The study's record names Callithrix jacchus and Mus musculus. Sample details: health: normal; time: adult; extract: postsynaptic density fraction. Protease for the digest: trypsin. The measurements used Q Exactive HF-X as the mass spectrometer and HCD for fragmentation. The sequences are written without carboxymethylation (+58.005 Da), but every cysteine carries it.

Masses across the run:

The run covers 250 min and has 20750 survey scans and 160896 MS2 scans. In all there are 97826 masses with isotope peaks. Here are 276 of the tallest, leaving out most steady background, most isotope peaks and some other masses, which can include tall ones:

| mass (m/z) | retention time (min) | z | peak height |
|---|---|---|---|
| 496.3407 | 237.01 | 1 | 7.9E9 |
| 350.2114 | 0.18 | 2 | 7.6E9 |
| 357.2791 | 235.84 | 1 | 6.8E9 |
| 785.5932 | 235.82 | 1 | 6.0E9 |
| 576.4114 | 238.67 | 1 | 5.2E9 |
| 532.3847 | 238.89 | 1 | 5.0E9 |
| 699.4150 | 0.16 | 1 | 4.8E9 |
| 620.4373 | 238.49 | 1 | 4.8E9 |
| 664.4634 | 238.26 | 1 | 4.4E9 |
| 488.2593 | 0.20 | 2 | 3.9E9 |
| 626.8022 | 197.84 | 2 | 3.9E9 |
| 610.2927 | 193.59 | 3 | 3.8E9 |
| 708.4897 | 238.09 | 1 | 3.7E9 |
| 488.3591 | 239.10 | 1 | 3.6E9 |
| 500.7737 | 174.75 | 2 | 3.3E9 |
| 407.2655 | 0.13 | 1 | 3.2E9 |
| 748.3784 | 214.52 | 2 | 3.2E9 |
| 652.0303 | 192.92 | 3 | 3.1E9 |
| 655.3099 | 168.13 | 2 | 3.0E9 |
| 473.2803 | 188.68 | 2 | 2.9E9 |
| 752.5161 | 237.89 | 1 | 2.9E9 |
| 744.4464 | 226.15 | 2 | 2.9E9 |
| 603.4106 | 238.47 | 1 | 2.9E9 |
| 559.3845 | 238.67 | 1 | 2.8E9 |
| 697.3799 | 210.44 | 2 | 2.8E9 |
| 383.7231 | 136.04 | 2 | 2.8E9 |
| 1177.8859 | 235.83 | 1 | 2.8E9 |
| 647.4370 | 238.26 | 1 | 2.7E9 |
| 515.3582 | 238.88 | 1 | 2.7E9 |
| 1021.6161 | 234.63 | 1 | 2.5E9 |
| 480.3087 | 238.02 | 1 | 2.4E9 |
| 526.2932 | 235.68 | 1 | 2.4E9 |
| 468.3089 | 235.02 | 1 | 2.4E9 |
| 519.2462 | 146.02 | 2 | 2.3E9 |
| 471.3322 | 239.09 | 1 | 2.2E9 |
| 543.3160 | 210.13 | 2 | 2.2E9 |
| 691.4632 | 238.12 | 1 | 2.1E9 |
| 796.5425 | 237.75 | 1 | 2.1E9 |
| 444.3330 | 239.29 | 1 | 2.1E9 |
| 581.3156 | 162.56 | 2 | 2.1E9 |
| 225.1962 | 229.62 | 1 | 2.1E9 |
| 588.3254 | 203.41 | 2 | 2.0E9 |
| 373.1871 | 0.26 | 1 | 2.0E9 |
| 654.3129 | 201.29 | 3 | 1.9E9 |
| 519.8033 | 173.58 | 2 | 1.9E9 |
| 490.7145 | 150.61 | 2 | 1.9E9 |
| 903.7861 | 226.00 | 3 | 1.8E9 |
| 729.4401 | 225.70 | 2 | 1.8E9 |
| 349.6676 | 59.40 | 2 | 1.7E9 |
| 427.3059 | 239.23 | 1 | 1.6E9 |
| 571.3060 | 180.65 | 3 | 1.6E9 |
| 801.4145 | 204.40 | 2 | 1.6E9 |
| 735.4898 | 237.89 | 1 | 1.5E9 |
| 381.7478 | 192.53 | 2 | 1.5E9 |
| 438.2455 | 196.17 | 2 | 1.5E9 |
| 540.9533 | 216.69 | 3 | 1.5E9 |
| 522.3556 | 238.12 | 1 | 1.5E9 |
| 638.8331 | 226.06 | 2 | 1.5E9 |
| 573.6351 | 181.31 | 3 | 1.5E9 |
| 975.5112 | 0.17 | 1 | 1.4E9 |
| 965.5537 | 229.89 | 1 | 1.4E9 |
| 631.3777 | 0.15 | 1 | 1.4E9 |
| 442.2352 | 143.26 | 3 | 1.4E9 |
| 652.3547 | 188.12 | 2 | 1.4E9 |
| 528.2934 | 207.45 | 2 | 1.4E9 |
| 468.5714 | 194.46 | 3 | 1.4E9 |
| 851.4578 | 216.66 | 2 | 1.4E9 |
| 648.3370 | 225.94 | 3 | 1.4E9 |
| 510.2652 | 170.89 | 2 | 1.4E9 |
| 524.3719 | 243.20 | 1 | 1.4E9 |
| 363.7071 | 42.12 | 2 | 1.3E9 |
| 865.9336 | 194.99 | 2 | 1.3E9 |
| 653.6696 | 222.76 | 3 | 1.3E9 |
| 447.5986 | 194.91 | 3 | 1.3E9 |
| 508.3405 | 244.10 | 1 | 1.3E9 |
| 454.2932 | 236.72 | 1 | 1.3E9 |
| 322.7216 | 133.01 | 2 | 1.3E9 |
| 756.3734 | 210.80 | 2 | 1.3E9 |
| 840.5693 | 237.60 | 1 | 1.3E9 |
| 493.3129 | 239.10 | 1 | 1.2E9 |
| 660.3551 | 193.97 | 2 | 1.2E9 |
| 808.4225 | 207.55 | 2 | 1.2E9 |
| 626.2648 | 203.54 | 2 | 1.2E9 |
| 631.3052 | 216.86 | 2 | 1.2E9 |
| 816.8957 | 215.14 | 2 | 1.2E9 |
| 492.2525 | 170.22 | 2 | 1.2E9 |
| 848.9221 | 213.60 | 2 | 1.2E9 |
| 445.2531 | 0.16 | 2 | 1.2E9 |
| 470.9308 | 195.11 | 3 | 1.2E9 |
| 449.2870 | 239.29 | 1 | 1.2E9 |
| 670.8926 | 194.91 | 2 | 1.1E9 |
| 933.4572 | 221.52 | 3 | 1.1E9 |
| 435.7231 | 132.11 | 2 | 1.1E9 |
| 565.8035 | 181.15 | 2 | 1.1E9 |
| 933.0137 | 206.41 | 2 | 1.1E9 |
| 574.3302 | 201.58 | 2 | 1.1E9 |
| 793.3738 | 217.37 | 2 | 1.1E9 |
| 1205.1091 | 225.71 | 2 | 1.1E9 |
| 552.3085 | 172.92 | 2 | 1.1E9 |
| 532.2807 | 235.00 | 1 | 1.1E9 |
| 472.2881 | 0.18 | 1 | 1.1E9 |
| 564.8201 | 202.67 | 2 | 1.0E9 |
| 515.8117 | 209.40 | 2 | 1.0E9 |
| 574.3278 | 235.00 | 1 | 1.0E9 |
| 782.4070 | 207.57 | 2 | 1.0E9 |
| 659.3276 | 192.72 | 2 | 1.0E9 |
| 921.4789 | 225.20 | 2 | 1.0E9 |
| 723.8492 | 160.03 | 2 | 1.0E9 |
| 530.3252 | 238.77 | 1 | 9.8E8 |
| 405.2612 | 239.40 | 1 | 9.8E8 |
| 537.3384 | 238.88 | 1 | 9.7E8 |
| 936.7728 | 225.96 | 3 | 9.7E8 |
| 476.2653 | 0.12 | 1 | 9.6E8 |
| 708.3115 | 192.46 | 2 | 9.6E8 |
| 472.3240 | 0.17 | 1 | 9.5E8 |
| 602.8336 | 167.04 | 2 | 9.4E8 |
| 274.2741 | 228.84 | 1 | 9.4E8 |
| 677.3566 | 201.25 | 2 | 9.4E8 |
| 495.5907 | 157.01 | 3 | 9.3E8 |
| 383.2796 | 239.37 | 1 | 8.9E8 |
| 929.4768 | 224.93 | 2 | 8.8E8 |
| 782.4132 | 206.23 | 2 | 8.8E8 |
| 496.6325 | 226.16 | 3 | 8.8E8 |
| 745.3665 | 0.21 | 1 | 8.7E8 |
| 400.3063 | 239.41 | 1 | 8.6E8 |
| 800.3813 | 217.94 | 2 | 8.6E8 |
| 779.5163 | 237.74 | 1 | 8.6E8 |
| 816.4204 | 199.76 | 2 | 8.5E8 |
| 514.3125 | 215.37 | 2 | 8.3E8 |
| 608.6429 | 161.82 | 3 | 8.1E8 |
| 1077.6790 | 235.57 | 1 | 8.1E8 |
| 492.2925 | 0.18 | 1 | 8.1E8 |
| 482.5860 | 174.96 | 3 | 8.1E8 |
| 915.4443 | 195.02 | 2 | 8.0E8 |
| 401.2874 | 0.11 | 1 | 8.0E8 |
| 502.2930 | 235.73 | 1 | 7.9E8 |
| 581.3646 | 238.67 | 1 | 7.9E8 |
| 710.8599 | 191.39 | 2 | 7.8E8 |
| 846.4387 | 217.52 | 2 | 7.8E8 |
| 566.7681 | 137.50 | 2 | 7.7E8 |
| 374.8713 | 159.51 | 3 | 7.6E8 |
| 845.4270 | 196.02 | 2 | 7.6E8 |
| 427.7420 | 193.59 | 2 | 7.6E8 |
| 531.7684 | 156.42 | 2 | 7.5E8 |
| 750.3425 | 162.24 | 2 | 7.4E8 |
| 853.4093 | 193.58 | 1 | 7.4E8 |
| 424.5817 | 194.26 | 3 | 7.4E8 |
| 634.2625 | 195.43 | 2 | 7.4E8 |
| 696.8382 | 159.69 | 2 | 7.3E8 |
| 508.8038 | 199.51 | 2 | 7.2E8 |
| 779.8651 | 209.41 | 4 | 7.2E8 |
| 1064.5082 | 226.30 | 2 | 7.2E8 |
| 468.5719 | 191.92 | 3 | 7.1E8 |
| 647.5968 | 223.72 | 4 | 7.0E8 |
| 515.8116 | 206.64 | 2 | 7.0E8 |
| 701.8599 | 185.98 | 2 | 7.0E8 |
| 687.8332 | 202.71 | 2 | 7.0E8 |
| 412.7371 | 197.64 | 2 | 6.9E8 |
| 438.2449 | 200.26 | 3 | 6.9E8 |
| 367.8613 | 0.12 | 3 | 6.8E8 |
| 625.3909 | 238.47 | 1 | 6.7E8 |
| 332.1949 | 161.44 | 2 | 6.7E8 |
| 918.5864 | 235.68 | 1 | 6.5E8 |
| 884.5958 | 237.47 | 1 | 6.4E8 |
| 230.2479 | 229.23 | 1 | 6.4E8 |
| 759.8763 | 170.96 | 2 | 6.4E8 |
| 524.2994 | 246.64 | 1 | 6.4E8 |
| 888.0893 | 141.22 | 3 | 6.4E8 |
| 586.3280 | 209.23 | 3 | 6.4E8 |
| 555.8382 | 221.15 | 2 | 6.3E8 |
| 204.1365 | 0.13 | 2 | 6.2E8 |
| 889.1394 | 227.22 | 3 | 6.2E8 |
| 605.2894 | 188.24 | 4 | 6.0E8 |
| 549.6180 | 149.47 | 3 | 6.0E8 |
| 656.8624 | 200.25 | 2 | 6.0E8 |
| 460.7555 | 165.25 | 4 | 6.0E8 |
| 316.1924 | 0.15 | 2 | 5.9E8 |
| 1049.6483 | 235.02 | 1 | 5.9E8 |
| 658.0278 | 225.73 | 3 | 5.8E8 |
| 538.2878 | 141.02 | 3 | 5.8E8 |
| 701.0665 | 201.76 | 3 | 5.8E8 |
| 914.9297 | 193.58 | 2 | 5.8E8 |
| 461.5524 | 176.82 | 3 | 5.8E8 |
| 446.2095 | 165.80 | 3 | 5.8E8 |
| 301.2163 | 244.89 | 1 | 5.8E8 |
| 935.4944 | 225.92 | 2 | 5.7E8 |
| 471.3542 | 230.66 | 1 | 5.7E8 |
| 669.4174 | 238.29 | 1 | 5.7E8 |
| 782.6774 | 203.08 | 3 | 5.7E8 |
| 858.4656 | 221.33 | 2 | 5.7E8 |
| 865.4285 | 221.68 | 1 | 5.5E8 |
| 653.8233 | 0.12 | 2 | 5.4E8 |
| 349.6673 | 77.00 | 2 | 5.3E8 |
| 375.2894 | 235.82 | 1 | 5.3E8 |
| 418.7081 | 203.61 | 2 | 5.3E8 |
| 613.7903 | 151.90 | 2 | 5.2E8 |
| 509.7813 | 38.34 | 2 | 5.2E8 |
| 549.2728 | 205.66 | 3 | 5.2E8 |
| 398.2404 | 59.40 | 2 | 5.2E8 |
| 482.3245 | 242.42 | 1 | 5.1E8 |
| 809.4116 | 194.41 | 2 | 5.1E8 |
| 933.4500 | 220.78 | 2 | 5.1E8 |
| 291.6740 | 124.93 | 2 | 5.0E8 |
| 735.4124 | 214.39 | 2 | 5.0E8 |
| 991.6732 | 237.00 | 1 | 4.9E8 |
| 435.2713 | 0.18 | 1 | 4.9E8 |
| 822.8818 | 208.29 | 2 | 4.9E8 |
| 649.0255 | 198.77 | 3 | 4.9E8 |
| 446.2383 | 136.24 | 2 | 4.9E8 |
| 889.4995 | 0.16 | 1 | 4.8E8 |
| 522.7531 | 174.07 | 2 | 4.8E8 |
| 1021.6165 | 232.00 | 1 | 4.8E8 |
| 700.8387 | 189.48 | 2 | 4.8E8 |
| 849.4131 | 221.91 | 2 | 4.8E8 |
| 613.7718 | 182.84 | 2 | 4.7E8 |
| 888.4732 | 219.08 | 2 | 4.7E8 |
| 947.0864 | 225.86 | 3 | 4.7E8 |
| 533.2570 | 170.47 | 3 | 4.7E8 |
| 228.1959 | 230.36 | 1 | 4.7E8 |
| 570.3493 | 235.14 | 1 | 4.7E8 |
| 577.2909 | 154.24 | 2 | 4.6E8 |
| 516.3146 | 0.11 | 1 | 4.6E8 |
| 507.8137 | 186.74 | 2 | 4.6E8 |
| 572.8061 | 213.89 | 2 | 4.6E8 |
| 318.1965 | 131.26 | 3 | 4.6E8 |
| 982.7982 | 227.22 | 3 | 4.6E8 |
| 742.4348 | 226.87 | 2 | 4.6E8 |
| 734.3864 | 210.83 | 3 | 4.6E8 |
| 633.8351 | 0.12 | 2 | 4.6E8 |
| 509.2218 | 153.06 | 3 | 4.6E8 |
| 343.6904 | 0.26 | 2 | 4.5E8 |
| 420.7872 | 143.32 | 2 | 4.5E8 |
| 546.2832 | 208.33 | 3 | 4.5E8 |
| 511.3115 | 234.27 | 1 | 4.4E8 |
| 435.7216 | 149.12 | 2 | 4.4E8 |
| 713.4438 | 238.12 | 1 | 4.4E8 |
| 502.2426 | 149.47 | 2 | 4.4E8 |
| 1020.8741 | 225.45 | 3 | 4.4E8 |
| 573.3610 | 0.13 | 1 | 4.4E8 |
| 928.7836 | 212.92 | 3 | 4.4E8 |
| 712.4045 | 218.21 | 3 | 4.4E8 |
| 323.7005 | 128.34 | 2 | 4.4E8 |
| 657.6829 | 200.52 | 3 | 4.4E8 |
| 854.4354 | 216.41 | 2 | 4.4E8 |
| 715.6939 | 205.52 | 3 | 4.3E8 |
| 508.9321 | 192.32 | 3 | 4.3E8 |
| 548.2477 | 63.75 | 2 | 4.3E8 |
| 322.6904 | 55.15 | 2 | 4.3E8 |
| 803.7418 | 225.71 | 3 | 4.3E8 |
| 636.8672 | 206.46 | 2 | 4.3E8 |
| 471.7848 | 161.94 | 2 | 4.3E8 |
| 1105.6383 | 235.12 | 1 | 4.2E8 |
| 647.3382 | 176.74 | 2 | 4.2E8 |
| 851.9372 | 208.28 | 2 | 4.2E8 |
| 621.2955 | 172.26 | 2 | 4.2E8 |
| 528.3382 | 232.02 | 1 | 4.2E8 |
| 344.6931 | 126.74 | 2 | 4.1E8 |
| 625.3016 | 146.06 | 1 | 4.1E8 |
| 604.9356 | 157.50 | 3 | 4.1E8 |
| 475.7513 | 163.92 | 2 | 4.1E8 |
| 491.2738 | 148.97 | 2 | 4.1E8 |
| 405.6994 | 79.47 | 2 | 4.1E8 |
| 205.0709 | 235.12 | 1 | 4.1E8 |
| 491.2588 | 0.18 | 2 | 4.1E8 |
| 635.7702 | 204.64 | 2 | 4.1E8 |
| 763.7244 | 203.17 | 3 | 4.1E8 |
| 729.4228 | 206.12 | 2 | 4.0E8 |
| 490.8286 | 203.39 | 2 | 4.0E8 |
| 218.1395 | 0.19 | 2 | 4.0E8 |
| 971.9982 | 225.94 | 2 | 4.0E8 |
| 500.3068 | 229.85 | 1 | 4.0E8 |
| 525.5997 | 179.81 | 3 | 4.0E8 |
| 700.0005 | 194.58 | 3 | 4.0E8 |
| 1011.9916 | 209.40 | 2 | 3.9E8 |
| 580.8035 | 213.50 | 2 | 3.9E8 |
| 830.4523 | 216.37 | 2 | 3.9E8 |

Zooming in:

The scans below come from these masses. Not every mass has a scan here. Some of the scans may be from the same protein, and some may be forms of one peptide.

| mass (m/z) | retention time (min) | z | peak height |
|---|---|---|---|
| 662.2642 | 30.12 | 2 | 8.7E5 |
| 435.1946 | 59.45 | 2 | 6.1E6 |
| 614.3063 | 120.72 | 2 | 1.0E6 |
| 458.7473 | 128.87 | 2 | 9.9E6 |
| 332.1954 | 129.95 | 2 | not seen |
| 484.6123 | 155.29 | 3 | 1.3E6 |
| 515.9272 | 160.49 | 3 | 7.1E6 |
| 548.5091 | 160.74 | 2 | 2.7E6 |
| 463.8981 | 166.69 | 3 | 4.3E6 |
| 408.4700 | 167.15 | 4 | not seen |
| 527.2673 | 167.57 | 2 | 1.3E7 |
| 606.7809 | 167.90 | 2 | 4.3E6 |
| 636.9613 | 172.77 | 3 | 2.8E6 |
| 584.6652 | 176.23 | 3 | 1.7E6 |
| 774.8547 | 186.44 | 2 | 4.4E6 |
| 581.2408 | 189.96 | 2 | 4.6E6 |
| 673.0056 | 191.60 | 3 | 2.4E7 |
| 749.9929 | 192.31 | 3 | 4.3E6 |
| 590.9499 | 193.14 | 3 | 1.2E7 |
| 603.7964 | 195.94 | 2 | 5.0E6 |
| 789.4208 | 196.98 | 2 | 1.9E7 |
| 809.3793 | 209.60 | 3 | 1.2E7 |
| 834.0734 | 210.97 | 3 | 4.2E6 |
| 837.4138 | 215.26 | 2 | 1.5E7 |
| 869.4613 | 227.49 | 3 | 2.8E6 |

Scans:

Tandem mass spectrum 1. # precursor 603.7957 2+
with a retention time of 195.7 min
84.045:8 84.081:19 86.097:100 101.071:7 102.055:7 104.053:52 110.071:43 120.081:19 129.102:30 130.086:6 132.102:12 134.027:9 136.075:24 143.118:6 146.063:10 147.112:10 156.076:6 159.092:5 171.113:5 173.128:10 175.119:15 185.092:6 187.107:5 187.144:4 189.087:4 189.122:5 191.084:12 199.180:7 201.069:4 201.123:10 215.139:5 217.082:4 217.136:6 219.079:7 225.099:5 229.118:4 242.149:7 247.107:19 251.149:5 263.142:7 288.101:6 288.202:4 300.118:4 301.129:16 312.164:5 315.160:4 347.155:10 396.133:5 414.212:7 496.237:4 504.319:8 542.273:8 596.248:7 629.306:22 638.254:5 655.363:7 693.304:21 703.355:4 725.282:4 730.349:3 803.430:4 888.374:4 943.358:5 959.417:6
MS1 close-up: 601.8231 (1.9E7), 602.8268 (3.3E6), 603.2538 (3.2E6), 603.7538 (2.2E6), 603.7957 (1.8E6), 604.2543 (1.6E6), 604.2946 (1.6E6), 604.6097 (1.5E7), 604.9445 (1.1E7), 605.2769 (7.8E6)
Peak identities:
86.10,L/I immonium
104.05,M immonium
110.07,H immonium
129.10,y1-H2O
84.08,K-NH3 immonium
120.08,F immonium
147.11,y1
84.05,E-H2O immonium
102.06,E immonium
130.09,y1-NH3
225.10,b2
Match: HSSLIDEMFK
How sure: weak

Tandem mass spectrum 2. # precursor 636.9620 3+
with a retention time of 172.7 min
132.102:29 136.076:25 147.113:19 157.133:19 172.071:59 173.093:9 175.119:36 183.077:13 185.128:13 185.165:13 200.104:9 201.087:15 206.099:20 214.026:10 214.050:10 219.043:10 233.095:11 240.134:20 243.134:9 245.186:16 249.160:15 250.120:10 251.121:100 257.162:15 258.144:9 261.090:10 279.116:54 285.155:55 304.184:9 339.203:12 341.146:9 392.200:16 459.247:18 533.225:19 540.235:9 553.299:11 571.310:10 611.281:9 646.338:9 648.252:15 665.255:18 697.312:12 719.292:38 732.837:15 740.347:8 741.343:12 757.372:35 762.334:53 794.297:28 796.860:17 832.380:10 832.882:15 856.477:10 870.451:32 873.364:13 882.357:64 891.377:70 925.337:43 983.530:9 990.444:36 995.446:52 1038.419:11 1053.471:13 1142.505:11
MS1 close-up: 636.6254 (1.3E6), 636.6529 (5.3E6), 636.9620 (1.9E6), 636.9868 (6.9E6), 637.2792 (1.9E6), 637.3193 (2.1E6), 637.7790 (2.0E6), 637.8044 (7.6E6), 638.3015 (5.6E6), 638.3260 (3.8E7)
Peak identities:
925.34,y7
757.37,b6
870.45,b7
794.30,y6
147.11,y1
665.26,y5
741.34,b6-NH3 13C
1038.42,y8
983.53,b8
740.35,b6-NH3
Match: KLEEEQIIMEDQNCK selected as M+1
How sure: strong

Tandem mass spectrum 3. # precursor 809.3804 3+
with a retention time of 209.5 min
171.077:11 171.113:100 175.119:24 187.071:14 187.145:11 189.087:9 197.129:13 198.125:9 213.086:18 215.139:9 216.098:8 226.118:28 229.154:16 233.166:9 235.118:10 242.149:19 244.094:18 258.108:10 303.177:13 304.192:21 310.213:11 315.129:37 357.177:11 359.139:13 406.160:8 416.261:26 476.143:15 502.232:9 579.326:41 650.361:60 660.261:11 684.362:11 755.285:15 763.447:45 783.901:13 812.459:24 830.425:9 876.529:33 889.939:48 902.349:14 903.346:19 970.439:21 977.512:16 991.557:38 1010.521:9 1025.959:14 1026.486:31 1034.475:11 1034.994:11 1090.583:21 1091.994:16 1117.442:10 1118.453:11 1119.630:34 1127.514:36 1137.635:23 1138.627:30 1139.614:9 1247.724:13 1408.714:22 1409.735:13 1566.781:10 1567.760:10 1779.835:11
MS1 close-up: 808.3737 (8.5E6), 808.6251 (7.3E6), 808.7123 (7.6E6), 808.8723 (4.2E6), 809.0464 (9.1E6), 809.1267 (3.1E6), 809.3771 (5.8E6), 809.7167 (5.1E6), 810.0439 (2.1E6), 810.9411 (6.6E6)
Peak identities:
171.11,b2
650.36,y5
889.94,y15(2+)
763.45,y6
579.33,y4
991.56,y8
315.13,internal ADQ
1127.51,y19(2+)
876.53,y7
416.26,y3
175.12,y1
1408.71,y11
970.44,y16(2+)
242.15,b3
213.09,internal PD
244.09,internal DQ
1091.99,y18(2+)
476.14,internal ADQC
187.07,internal AD
1025.96,y17-NH3(2+)
783.90,y13(2+)
1247.72,y10
303.18,y2
357.18,b4
1034.48,y17(2+)
660.26,internal PDSACK
1566.78,y13
216.10,internal DQ-CO
Match: AVADQCPDSACKQDLLAYLQR selected as M+2
How sure: very strong

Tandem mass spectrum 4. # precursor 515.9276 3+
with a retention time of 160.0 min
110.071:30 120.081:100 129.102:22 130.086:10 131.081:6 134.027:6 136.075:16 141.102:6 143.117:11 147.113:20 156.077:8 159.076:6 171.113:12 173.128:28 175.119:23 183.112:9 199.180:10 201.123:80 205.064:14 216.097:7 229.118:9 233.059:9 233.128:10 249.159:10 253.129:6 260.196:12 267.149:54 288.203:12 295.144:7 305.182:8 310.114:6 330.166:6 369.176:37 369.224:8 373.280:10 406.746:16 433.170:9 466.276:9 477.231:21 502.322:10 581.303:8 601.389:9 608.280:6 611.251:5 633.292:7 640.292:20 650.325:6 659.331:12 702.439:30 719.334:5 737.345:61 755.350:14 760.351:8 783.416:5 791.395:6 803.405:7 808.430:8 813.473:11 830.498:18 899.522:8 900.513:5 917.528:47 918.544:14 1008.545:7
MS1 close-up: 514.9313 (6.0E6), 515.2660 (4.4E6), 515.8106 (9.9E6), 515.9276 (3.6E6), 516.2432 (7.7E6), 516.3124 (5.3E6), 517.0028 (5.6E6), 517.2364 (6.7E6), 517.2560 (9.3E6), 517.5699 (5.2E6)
Peak identities:
201.12,a2
110.07,H immonium
175.12,y1
136.08,Y immonium
659.33,y11(2+)
466.28,y3
229.12,b2
581.30,y4
808.43,y6
1008.55,y8
650.33,y11-H2O(2+)
310.11,internal DGH
Match: DIDGHTVNLDKYR
How sure: very strong
Apparently also in the isolation window: ISQTVEILK [z=2] - y1 147.11, y2 260.20, y3 373.28, y4 502.32, y5 601.39, y6 702.44, y7 830.50, y8 917.53

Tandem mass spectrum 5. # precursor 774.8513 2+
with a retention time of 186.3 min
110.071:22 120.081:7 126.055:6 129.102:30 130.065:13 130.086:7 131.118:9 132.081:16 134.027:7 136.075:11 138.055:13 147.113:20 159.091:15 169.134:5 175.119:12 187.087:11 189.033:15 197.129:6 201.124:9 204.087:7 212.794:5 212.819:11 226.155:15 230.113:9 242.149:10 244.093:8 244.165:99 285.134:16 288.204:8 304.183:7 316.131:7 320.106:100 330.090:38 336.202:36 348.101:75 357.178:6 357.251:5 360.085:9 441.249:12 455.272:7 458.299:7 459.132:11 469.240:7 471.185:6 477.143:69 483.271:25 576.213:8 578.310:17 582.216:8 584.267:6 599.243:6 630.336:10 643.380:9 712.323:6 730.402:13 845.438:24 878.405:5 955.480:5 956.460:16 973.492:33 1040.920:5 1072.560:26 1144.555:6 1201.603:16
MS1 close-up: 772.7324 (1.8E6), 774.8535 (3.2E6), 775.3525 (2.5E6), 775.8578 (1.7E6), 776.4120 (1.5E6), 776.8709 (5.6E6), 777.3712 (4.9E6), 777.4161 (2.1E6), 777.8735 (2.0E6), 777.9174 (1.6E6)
Peak identities:
320.11,a2
244.17,y2
348.10,b2
477.14,b3
330.09,b2-H2O
973.49,y9
129.10,y1-H2O
1072.56,y10
845.44,y8
147.11,y1
956.46,y9-NH3
1201.60,y11
226.16,y2-H2O
159.09,W immonium
730.40,y7
459.13,b3-H2O
230.11,internal QT
643.38,y6
576.21,b4
244.09,internal QD
316.13,internal WE
134.03,a1
458.30,y4
130.09,y1-NH3
357.18,internal EVQ
357.25,y3
955.48,y9-H2O
Match: CWEVQDSGQTIPK
How sure: very strong

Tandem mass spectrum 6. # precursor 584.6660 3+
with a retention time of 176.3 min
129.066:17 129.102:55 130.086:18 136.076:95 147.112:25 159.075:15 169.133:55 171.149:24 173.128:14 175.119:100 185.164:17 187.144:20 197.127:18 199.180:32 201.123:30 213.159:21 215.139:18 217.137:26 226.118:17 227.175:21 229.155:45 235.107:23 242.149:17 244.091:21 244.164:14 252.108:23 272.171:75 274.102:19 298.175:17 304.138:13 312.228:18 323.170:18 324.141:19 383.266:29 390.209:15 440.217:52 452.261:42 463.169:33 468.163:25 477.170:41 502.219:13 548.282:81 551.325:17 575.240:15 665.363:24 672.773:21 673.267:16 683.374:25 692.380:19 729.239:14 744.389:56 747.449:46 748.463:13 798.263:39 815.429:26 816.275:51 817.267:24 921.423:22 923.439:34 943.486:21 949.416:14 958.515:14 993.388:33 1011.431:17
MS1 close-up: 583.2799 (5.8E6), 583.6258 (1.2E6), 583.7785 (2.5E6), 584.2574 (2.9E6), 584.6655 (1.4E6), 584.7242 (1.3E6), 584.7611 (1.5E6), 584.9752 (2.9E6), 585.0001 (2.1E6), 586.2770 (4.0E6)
Peak identities:
129.10,y1-H2O
747.45,y7
452.26,y4
683.37,b8
147.11,y1
665.36,b8-H2O
130.09,y1-NH3
551.33,y5
298.18,b3
Match: SPLLAGGSPPQPVVPAHK
How sure: strong

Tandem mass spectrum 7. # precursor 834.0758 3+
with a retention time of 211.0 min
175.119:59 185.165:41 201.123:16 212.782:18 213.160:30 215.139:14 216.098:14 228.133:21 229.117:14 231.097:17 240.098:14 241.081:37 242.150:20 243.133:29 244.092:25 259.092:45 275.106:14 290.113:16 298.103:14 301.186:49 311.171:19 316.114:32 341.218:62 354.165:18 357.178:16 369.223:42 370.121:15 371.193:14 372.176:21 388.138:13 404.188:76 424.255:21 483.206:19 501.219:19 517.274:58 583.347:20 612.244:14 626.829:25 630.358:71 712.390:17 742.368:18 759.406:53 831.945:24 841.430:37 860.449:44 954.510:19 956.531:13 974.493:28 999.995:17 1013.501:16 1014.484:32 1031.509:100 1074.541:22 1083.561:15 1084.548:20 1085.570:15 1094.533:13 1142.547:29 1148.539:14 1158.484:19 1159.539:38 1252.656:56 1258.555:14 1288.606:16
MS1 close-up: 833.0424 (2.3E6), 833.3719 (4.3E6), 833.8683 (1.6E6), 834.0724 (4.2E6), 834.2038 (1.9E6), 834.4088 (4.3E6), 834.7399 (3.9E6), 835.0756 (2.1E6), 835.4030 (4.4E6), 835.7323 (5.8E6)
Peak identities:
1031.51,y9
404.19,y3
630.36,y5
341.22,b3
175.12,y1
517.27,y4
759.41,y6
259.09,internal EE
860.45,y7
185.17,a2
241.08,internal EE-H2O
841.43,b7
1014.48,y9-NH3
213.16,b2
243.13,internal LE
1142.55,y10-NH3
974.49,y8
228.13,internal VQ
372.18,internal LEE
242.15,internal QL
583.35,b5
954.51,b8
501.22,internal LEEE
354.17,internal LEE-H2O
742.37,y6-NH3
231.10,internal TE
712.39,b6
1288.61,y11
1013.50,y9-H2O
1083.56,b9
216.10,internal NT
371.19,y6-H2O(2+)
215.14,internal LE-CO
388.14,internal EEE
Match: IVQLEEELEEEQGNTELINDR
How sure: very strong

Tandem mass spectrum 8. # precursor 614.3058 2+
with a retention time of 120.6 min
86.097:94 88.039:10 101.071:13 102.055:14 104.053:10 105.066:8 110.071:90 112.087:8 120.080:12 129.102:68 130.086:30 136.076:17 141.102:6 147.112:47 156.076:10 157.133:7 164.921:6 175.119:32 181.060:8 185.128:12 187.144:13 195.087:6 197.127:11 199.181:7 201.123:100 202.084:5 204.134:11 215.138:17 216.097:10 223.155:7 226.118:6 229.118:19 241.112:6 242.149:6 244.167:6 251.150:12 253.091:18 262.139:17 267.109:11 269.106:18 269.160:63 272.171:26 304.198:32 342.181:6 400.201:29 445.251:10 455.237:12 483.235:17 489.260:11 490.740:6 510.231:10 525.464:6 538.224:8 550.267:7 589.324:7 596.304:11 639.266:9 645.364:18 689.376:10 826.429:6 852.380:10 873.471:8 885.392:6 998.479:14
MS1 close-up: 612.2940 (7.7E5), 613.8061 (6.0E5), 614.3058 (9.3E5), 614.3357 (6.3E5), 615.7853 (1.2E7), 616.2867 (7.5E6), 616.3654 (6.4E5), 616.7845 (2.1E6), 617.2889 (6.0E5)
Peak identities:
201.12,a2
86.10,L/I immonium
110.07,H immonium
129.10,y1-H2O
147.11,y1
130.09,y1-NH3
229.12,b2
262.14,y2
483.24,b9(2+)
998.48,y9
489.26,y4
510.23,a5
689.38,y6
88.04,a1
852.38,b8
639.27,b6
538.22,b5
826.43,y7
195.09,internal GH
490.74,y9-H2O(2+)
Match: DIDGHTVNLDK selected as M+1
How sure: very strong

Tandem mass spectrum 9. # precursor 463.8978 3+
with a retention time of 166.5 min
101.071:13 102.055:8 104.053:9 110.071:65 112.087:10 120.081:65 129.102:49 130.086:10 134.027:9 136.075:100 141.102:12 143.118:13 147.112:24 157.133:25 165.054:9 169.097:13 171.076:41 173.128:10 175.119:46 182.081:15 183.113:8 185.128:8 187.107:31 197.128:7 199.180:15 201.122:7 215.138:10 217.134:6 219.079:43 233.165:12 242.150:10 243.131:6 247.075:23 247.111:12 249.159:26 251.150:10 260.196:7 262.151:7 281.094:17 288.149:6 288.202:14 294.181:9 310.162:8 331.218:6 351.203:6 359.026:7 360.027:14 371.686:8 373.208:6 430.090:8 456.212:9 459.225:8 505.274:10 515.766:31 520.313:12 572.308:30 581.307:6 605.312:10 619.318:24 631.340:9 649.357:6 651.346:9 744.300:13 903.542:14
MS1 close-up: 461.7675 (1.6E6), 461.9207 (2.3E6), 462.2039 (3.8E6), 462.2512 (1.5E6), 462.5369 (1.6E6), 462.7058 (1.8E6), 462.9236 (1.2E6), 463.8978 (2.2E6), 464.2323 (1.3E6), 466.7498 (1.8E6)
Peak identities:
175.12,y1
219.08,a2
515.77,y8(2+)
572.31,y9(2+)
247.08,b2
101.07,Q immonium
112.09,R-NH3 immonium
104.05,M immonium
459.23,y7(2+)
102.06,E immonium
288.15,y4(2+)
331.22,y2
Match: DMLLQVDDERR
How sure: very strong

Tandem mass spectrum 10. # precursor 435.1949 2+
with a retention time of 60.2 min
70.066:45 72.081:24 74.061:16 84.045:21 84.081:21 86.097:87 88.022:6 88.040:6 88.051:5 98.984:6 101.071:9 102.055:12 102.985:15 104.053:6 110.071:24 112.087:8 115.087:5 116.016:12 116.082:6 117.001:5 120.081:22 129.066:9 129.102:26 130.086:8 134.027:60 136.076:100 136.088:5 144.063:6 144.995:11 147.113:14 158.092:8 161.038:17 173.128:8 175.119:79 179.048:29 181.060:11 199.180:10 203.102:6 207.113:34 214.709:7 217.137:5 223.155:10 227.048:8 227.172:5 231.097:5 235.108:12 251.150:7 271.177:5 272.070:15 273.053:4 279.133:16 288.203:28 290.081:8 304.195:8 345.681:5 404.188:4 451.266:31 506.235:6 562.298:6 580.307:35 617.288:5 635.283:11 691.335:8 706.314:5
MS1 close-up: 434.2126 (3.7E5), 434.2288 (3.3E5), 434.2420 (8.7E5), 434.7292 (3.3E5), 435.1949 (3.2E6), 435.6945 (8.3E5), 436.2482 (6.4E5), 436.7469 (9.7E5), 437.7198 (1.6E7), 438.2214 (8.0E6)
Peak identities:
136.08,Y immonium
86.10,L/I immonium
175.12,y1
207.11,a2
288.20,y2
84.05,E-H2O immonium
102.06,E immonium
235.11,b2
635.28,y5
158.09,y1-NH3
112.09,R-NH3 immonium
506.24,y4
271.18,y2-NH3
706.31,y6
Match: YAECGLR
How sure: very strong

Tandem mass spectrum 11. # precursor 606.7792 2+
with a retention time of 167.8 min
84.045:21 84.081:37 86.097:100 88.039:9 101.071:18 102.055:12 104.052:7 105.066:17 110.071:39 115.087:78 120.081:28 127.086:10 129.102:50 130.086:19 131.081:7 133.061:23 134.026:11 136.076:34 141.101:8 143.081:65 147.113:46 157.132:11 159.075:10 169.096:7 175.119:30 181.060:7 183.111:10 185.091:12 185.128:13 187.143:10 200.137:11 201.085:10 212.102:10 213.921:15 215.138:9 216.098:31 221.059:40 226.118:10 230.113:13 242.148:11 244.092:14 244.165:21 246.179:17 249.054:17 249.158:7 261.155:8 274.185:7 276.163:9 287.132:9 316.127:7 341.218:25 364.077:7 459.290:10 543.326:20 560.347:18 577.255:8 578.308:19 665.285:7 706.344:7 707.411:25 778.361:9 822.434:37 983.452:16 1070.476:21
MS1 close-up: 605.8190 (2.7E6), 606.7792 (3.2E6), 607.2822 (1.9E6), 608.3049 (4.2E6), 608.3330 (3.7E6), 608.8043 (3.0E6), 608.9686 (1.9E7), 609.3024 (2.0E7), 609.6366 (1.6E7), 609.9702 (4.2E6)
Peak identities:
115.09,a2
143.08,b2
129.10,y1-H2O
147.11,y1
84.08,K-NH3 immonium
822.43,y7
120.08,F immonium
707.41,y6
1070.48,y9
130.09,y1-NH3
560.35,y5
246.18,y2
983.45,y8
230.11,b3
459.29,y4
212.10,b3-H2O
88.04,D immonium
Match: AASCDFTNVVK
How sure: very strong

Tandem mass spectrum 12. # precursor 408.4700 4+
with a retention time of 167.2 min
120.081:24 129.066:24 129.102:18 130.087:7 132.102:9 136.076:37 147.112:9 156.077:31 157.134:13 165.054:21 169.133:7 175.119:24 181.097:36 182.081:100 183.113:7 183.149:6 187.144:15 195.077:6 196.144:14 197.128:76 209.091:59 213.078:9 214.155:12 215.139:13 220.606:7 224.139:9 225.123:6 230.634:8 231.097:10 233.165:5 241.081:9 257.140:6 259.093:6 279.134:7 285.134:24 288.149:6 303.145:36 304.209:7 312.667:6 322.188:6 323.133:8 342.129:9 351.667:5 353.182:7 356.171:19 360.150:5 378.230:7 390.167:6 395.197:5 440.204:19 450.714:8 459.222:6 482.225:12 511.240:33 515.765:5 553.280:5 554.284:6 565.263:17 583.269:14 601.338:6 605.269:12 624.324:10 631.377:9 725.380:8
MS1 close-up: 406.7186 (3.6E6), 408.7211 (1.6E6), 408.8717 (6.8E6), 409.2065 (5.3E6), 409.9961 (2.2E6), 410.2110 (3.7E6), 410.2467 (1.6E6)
Against scan 9, this peptide measures about 241.18 Da heavier. The peaks in common include scan 9's y1, y4(2+), y7(2+) and y8(2+).
Peak identities:
175.12,y1
230.63,y3(2+)
450.71,y7-NH3(2+)
459.22,y7(2+)
601.34,b5
288.15,y4(2+)
515.77,y8(2+)
395.20,y6(2+)
Match: LKDMLLQVDDERR
How sure: strong

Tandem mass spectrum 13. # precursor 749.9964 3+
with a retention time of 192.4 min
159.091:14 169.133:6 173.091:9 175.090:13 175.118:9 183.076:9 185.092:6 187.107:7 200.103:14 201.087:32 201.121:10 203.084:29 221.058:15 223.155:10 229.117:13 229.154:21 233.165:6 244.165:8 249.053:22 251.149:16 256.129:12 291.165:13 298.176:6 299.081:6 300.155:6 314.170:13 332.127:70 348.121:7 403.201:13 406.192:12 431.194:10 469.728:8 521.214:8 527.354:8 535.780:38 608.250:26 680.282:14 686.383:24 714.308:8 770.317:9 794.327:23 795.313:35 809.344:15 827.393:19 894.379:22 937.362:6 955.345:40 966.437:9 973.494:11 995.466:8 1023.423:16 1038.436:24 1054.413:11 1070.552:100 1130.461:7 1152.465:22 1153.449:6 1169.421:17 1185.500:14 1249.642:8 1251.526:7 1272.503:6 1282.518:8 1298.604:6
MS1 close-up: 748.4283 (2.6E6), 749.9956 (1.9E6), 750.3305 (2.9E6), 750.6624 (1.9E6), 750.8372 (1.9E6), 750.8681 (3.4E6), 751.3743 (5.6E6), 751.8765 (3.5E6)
Peak identities:
955.35,y8
608.25,y6
794.33,y7
1169.42,y10
200.10,b2
159.09,W immonium
291.17,y3
256.13,internal TGP
406.19,y4
1054.41,y9
966.44,b9
770.32,b7
183.08,b2-NH3
521.21,y5
1282.52,y11
Match: AQQM[Oxidation]HTGPVLDVCWSDDGSK
How sure: very strong
Apparently also in the isolation window: MAEVPPSEAMTLPK [z=2] - b2 203.08, y2 244.17, b3 332.13, b4 431.19, y9 973.49, y10 1070.55

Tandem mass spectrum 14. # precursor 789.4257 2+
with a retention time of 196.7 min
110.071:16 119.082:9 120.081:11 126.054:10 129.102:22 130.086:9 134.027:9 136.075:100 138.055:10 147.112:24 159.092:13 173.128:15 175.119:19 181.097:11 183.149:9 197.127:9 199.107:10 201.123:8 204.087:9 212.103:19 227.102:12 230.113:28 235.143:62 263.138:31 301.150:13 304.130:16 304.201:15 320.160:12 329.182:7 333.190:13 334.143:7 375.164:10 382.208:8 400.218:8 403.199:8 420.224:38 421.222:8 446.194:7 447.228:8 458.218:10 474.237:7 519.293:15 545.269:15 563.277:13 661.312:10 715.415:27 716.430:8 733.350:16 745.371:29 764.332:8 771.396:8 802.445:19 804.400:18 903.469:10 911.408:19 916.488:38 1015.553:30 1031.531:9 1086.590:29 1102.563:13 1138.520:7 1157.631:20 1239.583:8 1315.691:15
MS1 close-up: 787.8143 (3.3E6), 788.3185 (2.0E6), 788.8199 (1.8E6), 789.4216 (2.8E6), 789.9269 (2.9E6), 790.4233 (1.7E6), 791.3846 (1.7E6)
Peak identities:
136.08,Y immonium
235.14,a2
916.49,y8
420.22,y3
263.14,b2
1015.55,y9
1086.59,y10
230.11,internal GTA
715.42,y6
147.11,y1
129.10,y1-H2O
1157.63,y11
212.10,internal GTA-H2O
802.45,y7
545.27,b6-H2O
519.29,y4
1315.69,y13
301.15,internal VNS
563.28,b6
333.19,y2
159.09,W immonium
320.16,b3
197.13,internal PV
130.09,y1-NH3
403.20,b4-H2O
474.24,b5-H2O
Match: VYGTAAVNSPVVSWK
How sure: strong

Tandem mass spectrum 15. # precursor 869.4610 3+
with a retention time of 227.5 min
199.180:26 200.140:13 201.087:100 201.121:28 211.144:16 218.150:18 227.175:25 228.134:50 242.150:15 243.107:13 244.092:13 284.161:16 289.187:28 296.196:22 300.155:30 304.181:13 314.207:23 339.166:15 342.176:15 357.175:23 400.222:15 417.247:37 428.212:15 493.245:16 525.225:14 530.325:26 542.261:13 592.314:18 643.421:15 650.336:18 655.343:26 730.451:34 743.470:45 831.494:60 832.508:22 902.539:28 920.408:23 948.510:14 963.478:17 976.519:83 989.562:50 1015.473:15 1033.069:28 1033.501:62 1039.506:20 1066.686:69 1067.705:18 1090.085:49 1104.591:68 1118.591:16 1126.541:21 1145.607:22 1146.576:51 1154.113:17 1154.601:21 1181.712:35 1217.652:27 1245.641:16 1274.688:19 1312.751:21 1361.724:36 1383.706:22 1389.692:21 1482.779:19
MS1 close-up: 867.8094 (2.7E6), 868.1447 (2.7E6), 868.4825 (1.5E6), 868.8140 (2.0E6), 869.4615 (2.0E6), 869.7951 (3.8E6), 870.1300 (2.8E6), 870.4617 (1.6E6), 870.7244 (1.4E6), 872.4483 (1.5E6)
Peak identities:
201.09,b2
976.52,y20(2+)
1104.59,y11
1033.50,b10
831.49,y8
1146.58,b11
989.56,y10
228.13,internal VQ
1090.09,y22(2+)
417.25,y4
1361.72,y14
730.45,y7
300.16,b3
1033.07,y21(2+)
201.12,y2-NH3
289.19,y3
902.54,y9
1217.65,y12
530.33,y5
199.18,internal LI-CO
655.34,b6
227.18,internal LI
314.21,internal SLI
357.18,internal EVQ
920.41,b9
296.20,internal SLI-H2O
1145.61,y23-NH3(2+)
1389.69,b14
1274.69,y13
218.15,y2
1154.11,y23(2+)
1245.64,b12
242.15,internal IQ
339.17,internal EVQ-H2O
1015.47,b10-H2O
342.18,internal VQN
643.42,y6
400.22,y4-NH3
428.21,b4
525.23,b5-NH3
542.26,b5
200.14,y2-H2O
243.11,internal QN
Match: AEVQNLGGELIVSGLDSATSLIQAAK with a sodium ion in place of a proton (+21.982 Da); the site is not settled
How sure: strong

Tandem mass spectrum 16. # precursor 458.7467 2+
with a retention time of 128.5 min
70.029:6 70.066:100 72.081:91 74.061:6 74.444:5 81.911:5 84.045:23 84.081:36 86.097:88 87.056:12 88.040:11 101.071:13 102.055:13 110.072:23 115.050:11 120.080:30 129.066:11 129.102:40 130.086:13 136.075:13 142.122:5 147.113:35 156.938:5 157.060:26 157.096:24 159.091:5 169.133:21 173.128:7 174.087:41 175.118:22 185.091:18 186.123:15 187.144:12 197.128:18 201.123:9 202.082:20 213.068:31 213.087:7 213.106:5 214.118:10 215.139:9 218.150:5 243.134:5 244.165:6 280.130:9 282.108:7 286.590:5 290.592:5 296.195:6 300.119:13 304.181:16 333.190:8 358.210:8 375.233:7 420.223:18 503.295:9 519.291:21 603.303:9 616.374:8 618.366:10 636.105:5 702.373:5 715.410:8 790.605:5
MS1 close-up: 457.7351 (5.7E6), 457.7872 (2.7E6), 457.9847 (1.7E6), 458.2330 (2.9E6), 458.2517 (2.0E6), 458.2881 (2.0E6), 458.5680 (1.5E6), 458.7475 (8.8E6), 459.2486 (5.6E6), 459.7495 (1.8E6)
Compared with scan 14, the neutral mass is about 661.36 Da lighter. The peaks in common include that scan's y1, y2, y3, y4 and y6.
Peak identities:
70.07,P immonium
72.08,V immonium
174.09,a2
129.10,y1-H2O
84.08,K-NH3 immonium
147.11,y1
519.29,y4
202.08,b2
420.22,y3
130.09,y1-NH3
87.06,a1
618.37,y5
715.41,y6
333.19,y2
358.21,y6(2+)
282.11,b3-NH3
296.20,internal PVV
159.09,W immonium
Match: NSPVVSWK
How sure: very strong

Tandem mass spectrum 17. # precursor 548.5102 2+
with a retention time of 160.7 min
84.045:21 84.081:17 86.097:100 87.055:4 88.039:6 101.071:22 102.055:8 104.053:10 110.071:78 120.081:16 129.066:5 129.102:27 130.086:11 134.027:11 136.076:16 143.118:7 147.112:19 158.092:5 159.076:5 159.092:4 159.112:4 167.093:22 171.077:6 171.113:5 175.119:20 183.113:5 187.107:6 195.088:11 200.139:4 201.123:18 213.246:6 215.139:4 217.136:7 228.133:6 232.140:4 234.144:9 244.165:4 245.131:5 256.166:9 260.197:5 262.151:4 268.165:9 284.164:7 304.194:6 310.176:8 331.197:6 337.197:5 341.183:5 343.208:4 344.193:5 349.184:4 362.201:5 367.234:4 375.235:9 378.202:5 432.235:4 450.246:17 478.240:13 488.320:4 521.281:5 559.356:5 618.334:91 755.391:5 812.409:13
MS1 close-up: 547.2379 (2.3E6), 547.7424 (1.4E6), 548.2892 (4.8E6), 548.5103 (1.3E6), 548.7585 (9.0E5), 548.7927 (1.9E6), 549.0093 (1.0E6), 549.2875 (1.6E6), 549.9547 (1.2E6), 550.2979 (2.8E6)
Peak identities: none
Match: no confident match

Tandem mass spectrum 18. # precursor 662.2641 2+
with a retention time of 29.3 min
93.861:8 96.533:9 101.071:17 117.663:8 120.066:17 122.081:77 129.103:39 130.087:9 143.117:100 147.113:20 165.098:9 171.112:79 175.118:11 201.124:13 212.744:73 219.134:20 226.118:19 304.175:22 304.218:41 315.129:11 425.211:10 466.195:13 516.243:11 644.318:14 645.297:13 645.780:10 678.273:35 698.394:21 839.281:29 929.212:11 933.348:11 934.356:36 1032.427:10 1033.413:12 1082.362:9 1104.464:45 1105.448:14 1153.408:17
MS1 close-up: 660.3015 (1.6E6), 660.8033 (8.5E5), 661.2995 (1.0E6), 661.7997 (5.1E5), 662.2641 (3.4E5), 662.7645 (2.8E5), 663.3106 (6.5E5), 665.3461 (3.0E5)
Peak identities:
143.12,a2
171.11,b2
129.10,y1-H2O
678.27,y6
839.28,y7
147.11,y1
101.07,Q immonium
1153.41,y10
466.20,y4
315.13,internal ADQ
1082.36,y9
130.09,y1-NH3
Match: AVADQCPDSACK
How sure: very strong

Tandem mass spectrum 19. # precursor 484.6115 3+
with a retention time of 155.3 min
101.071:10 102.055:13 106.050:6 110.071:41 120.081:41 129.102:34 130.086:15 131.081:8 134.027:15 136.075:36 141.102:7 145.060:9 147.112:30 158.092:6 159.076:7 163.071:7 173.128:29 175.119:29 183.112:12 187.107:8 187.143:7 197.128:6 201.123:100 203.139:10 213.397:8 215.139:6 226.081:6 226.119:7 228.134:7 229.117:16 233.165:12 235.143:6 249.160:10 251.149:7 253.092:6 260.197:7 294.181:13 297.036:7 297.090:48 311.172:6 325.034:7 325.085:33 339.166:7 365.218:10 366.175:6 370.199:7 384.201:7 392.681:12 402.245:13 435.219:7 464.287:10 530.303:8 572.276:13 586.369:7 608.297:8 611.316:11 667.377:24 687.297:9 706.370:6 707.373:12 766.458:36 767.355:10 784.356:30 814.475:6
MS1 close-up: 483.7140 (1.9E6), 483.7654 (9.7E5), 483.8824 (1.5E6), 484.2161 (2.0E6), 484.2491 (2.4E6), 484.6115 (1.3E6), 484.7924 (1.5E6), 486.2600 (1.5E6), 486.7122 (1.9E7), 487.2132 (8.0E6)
Peak identities:
110.07,H immonium
175.12,y1
102.06,E immonium
101.07,Q immonium
464.29,y8(2+)
384.20,b6(2+)
251.15,b2
586.37,y5
370.20,b3-H2O
158.09,y1-NH3
814.48,y7
Match: HLHHLEVLQLGR
How sure: strong

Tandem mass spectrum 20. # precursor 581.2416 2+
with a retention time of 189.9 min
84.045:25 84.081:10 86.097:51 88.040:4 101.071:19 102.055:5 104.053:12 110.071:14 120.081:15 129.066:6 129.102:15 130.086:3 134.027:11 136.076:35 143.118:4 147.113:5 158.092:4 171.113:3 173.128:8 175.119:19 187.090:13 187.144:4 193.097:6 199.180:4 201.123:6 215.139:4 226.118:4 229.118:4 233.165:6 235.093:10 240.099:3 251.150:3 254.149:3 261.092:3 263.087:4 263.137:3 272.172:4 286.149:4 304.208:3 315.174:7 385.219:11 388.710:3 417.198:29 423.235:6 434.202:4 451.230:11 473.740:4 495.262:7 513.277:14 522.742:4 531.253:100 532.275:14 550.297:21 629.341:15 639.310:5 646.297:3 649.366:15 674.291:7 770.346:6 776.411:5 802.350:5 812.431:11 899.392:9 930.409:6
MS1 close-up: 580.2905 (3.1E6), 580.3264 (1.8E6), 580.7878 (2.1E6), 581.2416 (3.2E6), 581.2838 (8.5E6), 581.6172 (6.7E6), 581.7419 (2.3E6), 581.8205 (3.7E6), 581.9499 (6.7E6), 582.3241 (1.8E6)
Peak identities:
84.05,E-H2O immonium
175.12,y1
120.08,F immonium
104.05,M immonium
235.09,a2
899.39,y7
770.35,y6
423.24,y3
102.06,E immonium
639.31,y5
88.04,D immonium
263.09,b2
158.09,y1-NH3
Match: MMEMTDFTR
How sure: moderate

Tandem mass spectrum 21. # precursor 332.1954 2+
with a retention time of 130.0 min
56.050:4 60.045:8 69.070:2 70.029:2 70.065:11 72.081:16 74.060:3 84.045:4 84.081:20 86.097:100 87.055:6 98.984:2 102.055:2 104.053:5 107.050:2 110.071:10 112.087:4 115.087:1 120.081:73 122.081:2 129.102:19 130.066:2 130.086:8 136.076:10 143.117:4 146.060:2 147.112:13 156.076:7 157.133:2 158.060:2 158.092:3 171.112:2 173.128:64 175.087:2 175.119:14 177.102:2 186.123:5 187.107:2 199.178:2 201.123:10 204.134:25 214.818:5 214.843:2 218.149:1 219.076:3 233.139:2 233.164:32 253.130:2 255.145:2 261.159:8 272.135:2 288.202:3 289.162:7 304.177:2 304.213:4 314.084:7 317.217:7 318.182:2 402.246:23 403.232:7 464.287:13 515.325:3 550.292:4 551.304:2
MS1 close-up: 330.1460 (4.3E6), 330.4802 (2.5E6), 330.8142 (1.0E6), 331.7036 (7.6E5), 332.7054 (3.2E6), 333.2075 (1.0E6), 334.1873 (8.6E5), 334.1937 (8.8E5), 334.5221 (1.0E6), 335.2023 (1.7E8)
Peak identities:
86.10,L/I immonium
120.08,F immonium
233.16,a2
84.08,K-NH3 immonium
129.10,y1-H2O
147.11,y1
201.12,y2-NH3
261.16,b2
130.09,y1-NH3
403.23,y5
550.29,y6
318.18,b3
218.15,y2
Match: IFGAGAK
How sure: weak

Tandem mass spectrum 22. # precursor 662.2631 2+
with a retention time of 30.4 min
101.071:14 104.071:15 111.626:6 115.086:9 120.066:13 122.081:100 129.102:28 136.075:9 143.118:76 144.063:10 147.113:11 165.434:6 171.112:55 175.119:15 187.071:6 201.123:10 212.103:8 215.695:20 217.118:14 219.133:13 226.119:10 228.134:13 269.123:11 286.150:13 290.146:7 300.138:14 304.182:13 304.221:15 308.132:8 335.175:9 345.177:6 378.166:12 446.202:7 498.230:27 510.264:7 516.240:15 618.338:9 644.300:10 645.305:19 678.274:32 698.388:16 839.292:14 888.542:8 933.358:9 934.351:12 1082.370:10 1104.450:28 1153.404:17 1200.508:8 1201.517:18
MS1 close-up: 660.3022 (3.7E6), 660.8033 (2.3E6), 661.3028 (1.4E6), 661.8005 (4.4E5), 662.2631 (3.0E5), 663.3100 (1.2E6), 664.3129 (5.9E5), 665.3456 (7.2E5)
The same precursor as scan 18. Shared peaks include that scan's b2, y1, y6, y7, y9 and y10.
Peak identities:
143.12,a2
171.11,b2
678.27,y6
129.10,y1-H2O
1153.40,y10
839.29,y7
101.07,Q immonium
147.11,y1
1082.37,y9
308.13,y2
Match: AVADQCPDSACK
How sure: very strong

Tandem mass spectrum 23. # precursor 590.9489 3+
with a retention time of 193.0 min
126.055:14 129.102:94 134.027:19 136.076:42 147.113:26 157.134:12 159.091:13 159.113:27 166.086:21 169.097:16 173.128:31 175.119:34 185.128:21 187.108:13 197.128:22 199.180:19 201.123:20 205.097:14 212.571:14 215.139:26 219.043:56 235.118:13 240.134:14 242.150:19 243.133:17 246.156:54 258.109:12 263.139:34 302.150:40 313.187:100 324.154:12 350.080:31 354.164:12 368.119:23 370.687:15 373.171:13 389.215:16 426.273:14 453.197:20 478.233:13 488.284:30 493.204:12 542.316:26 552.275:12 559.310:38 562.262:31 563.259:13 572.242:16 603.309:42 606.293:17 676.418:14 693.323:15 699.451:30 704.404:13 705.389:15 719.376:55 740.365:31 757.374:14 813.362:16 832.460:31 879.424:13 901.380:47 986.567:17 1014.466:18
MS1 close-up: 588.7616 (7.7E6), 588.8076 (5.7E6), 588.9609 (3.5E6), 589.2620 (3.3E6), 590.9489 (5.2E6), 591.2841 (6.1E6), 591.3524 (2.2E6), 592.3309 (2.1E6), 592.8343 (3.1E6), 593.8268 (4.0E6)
Peak identities:
246.16,y2
901.38,y7
603.31,y5
175.12,y1
740.37,y6
488.28,y4
1014.47,y8
813.36,y13-NH3(2+)
693.32,y11(2+)
370.69,y6(2+)
757.37,b6
240.13,b2-NH3
563.26,y9-H2O(2+)
Match: KQELEEICHDLEAR
How sure: very strong
Apparently also in the isolation window: CGMILQEAMK [z=2] - y1 147.11, b2 219.04, y4 478.23, y5 606.29, y6 719.38, y7 832.46

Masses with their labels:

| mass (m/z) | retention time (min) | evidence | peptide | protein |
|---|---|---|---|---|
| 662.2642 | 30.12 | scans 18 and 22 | AVADQCPDSACK | CTNNA2 |
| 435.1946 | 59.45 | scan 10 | YAECGLR | GPX4 |
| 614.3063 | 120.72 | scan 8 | DIDGHTVNLDK selected as M+1 | GPX4 |
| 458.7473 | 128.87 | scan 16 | NSPVVSWK | CTNNA2 |
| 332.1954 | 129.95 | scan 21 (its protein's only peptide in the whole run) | IFGAGAK (uncertain) | ADAM29, if the peptide is right (rests on one peptide) |
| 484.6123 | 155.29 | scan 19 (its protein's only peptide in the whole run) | HLHHLEVLQLGR | Lrrc4 (rests on one peptide) |
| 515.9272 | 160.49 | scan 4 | DIDGHTVNLDKYR | GPX4 |
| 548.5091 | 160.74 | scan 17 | no label | - |
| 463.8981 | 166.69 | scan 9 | DMLLQVDDERR | MYH9 |
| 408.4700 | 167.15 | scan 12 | LKDMLLQVDDERR | MYH9 |
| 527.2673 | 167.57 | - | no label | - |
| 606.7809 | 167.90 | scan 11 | AASCDFTNVVK | HRSP12 |
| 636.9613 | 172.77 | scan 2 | KLEEEQIIMEDQNCK selected as M+1 | MYH9 |
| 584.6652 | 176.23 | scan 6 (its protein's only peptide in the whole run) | SPLLAGGSPPQPVVPAHK | Nup35 (rests on one peptide) |
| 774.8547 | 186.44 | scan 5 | CWEVQDSGQTIPK | Rae1 |
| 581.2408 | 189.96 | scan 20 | MMEMTDFTR (uncertain) | CTNNA2 (or a close relative), if the peptide is right |
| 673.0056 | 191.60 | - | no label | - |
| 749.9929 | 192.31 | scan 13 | AQQM[Oxidation]HTGPVLDVCWSDDGSK | Rae1 |
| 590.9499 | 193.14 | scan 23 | KQELEEICHDLEAR | MYH9 |
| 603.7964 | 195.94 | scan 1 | HSSLIDEMFK (uncertain) | FARP1, if the peptide is right |
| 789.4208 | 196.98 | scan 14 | VYGTAAVNSPVVSWK | CTNNA2 |
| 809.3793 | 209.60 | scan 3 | AVADQCPDSACKQDLLAYLQR selected as M+2 | CTNNA2 |
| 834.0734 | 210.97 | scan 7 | IVQLEEELEEEQGNTELINDR | MYH9 |
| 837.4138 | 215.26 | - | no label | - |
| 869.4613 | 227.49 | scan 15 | AEVQNLGGELIVSGLDSATSLIQAAK and a sodium ion in place of a proton (+21.982 Da), position not fixed by the fragments | CTNNA2 |

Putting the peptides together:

- Scans 2, 7, 9, 12 and 23: 5 peptides of Myosin-9 (MYH9, F6ZZ90). These scans cover residues 910-923, 975-989, 1731-1751 and 1844-1856 of its 1960 residues.
- Scans 3, 14, 15, 16, 18 and 22: 5 peptides of Catenin alpha-2 (CTNNA2, U3CHM8). These scans cover residues 761-781, 797-822 and 845-859 of its 905 residues. Scan 20 may belong here too.
- Scans 4, 8 and 10: 3 peptides of Phospholipid hydroperoxide glutathione peroxidase (GPX4, Q32QL6). These scans cover residues 48-60 and 90-96 of its 197 residues.
- Scans 5 and 13: 2 peptides of mRNA export factor (Rae1, Q8C570, Mus musculus). These scans cover residues 68-100 of its 368 residues.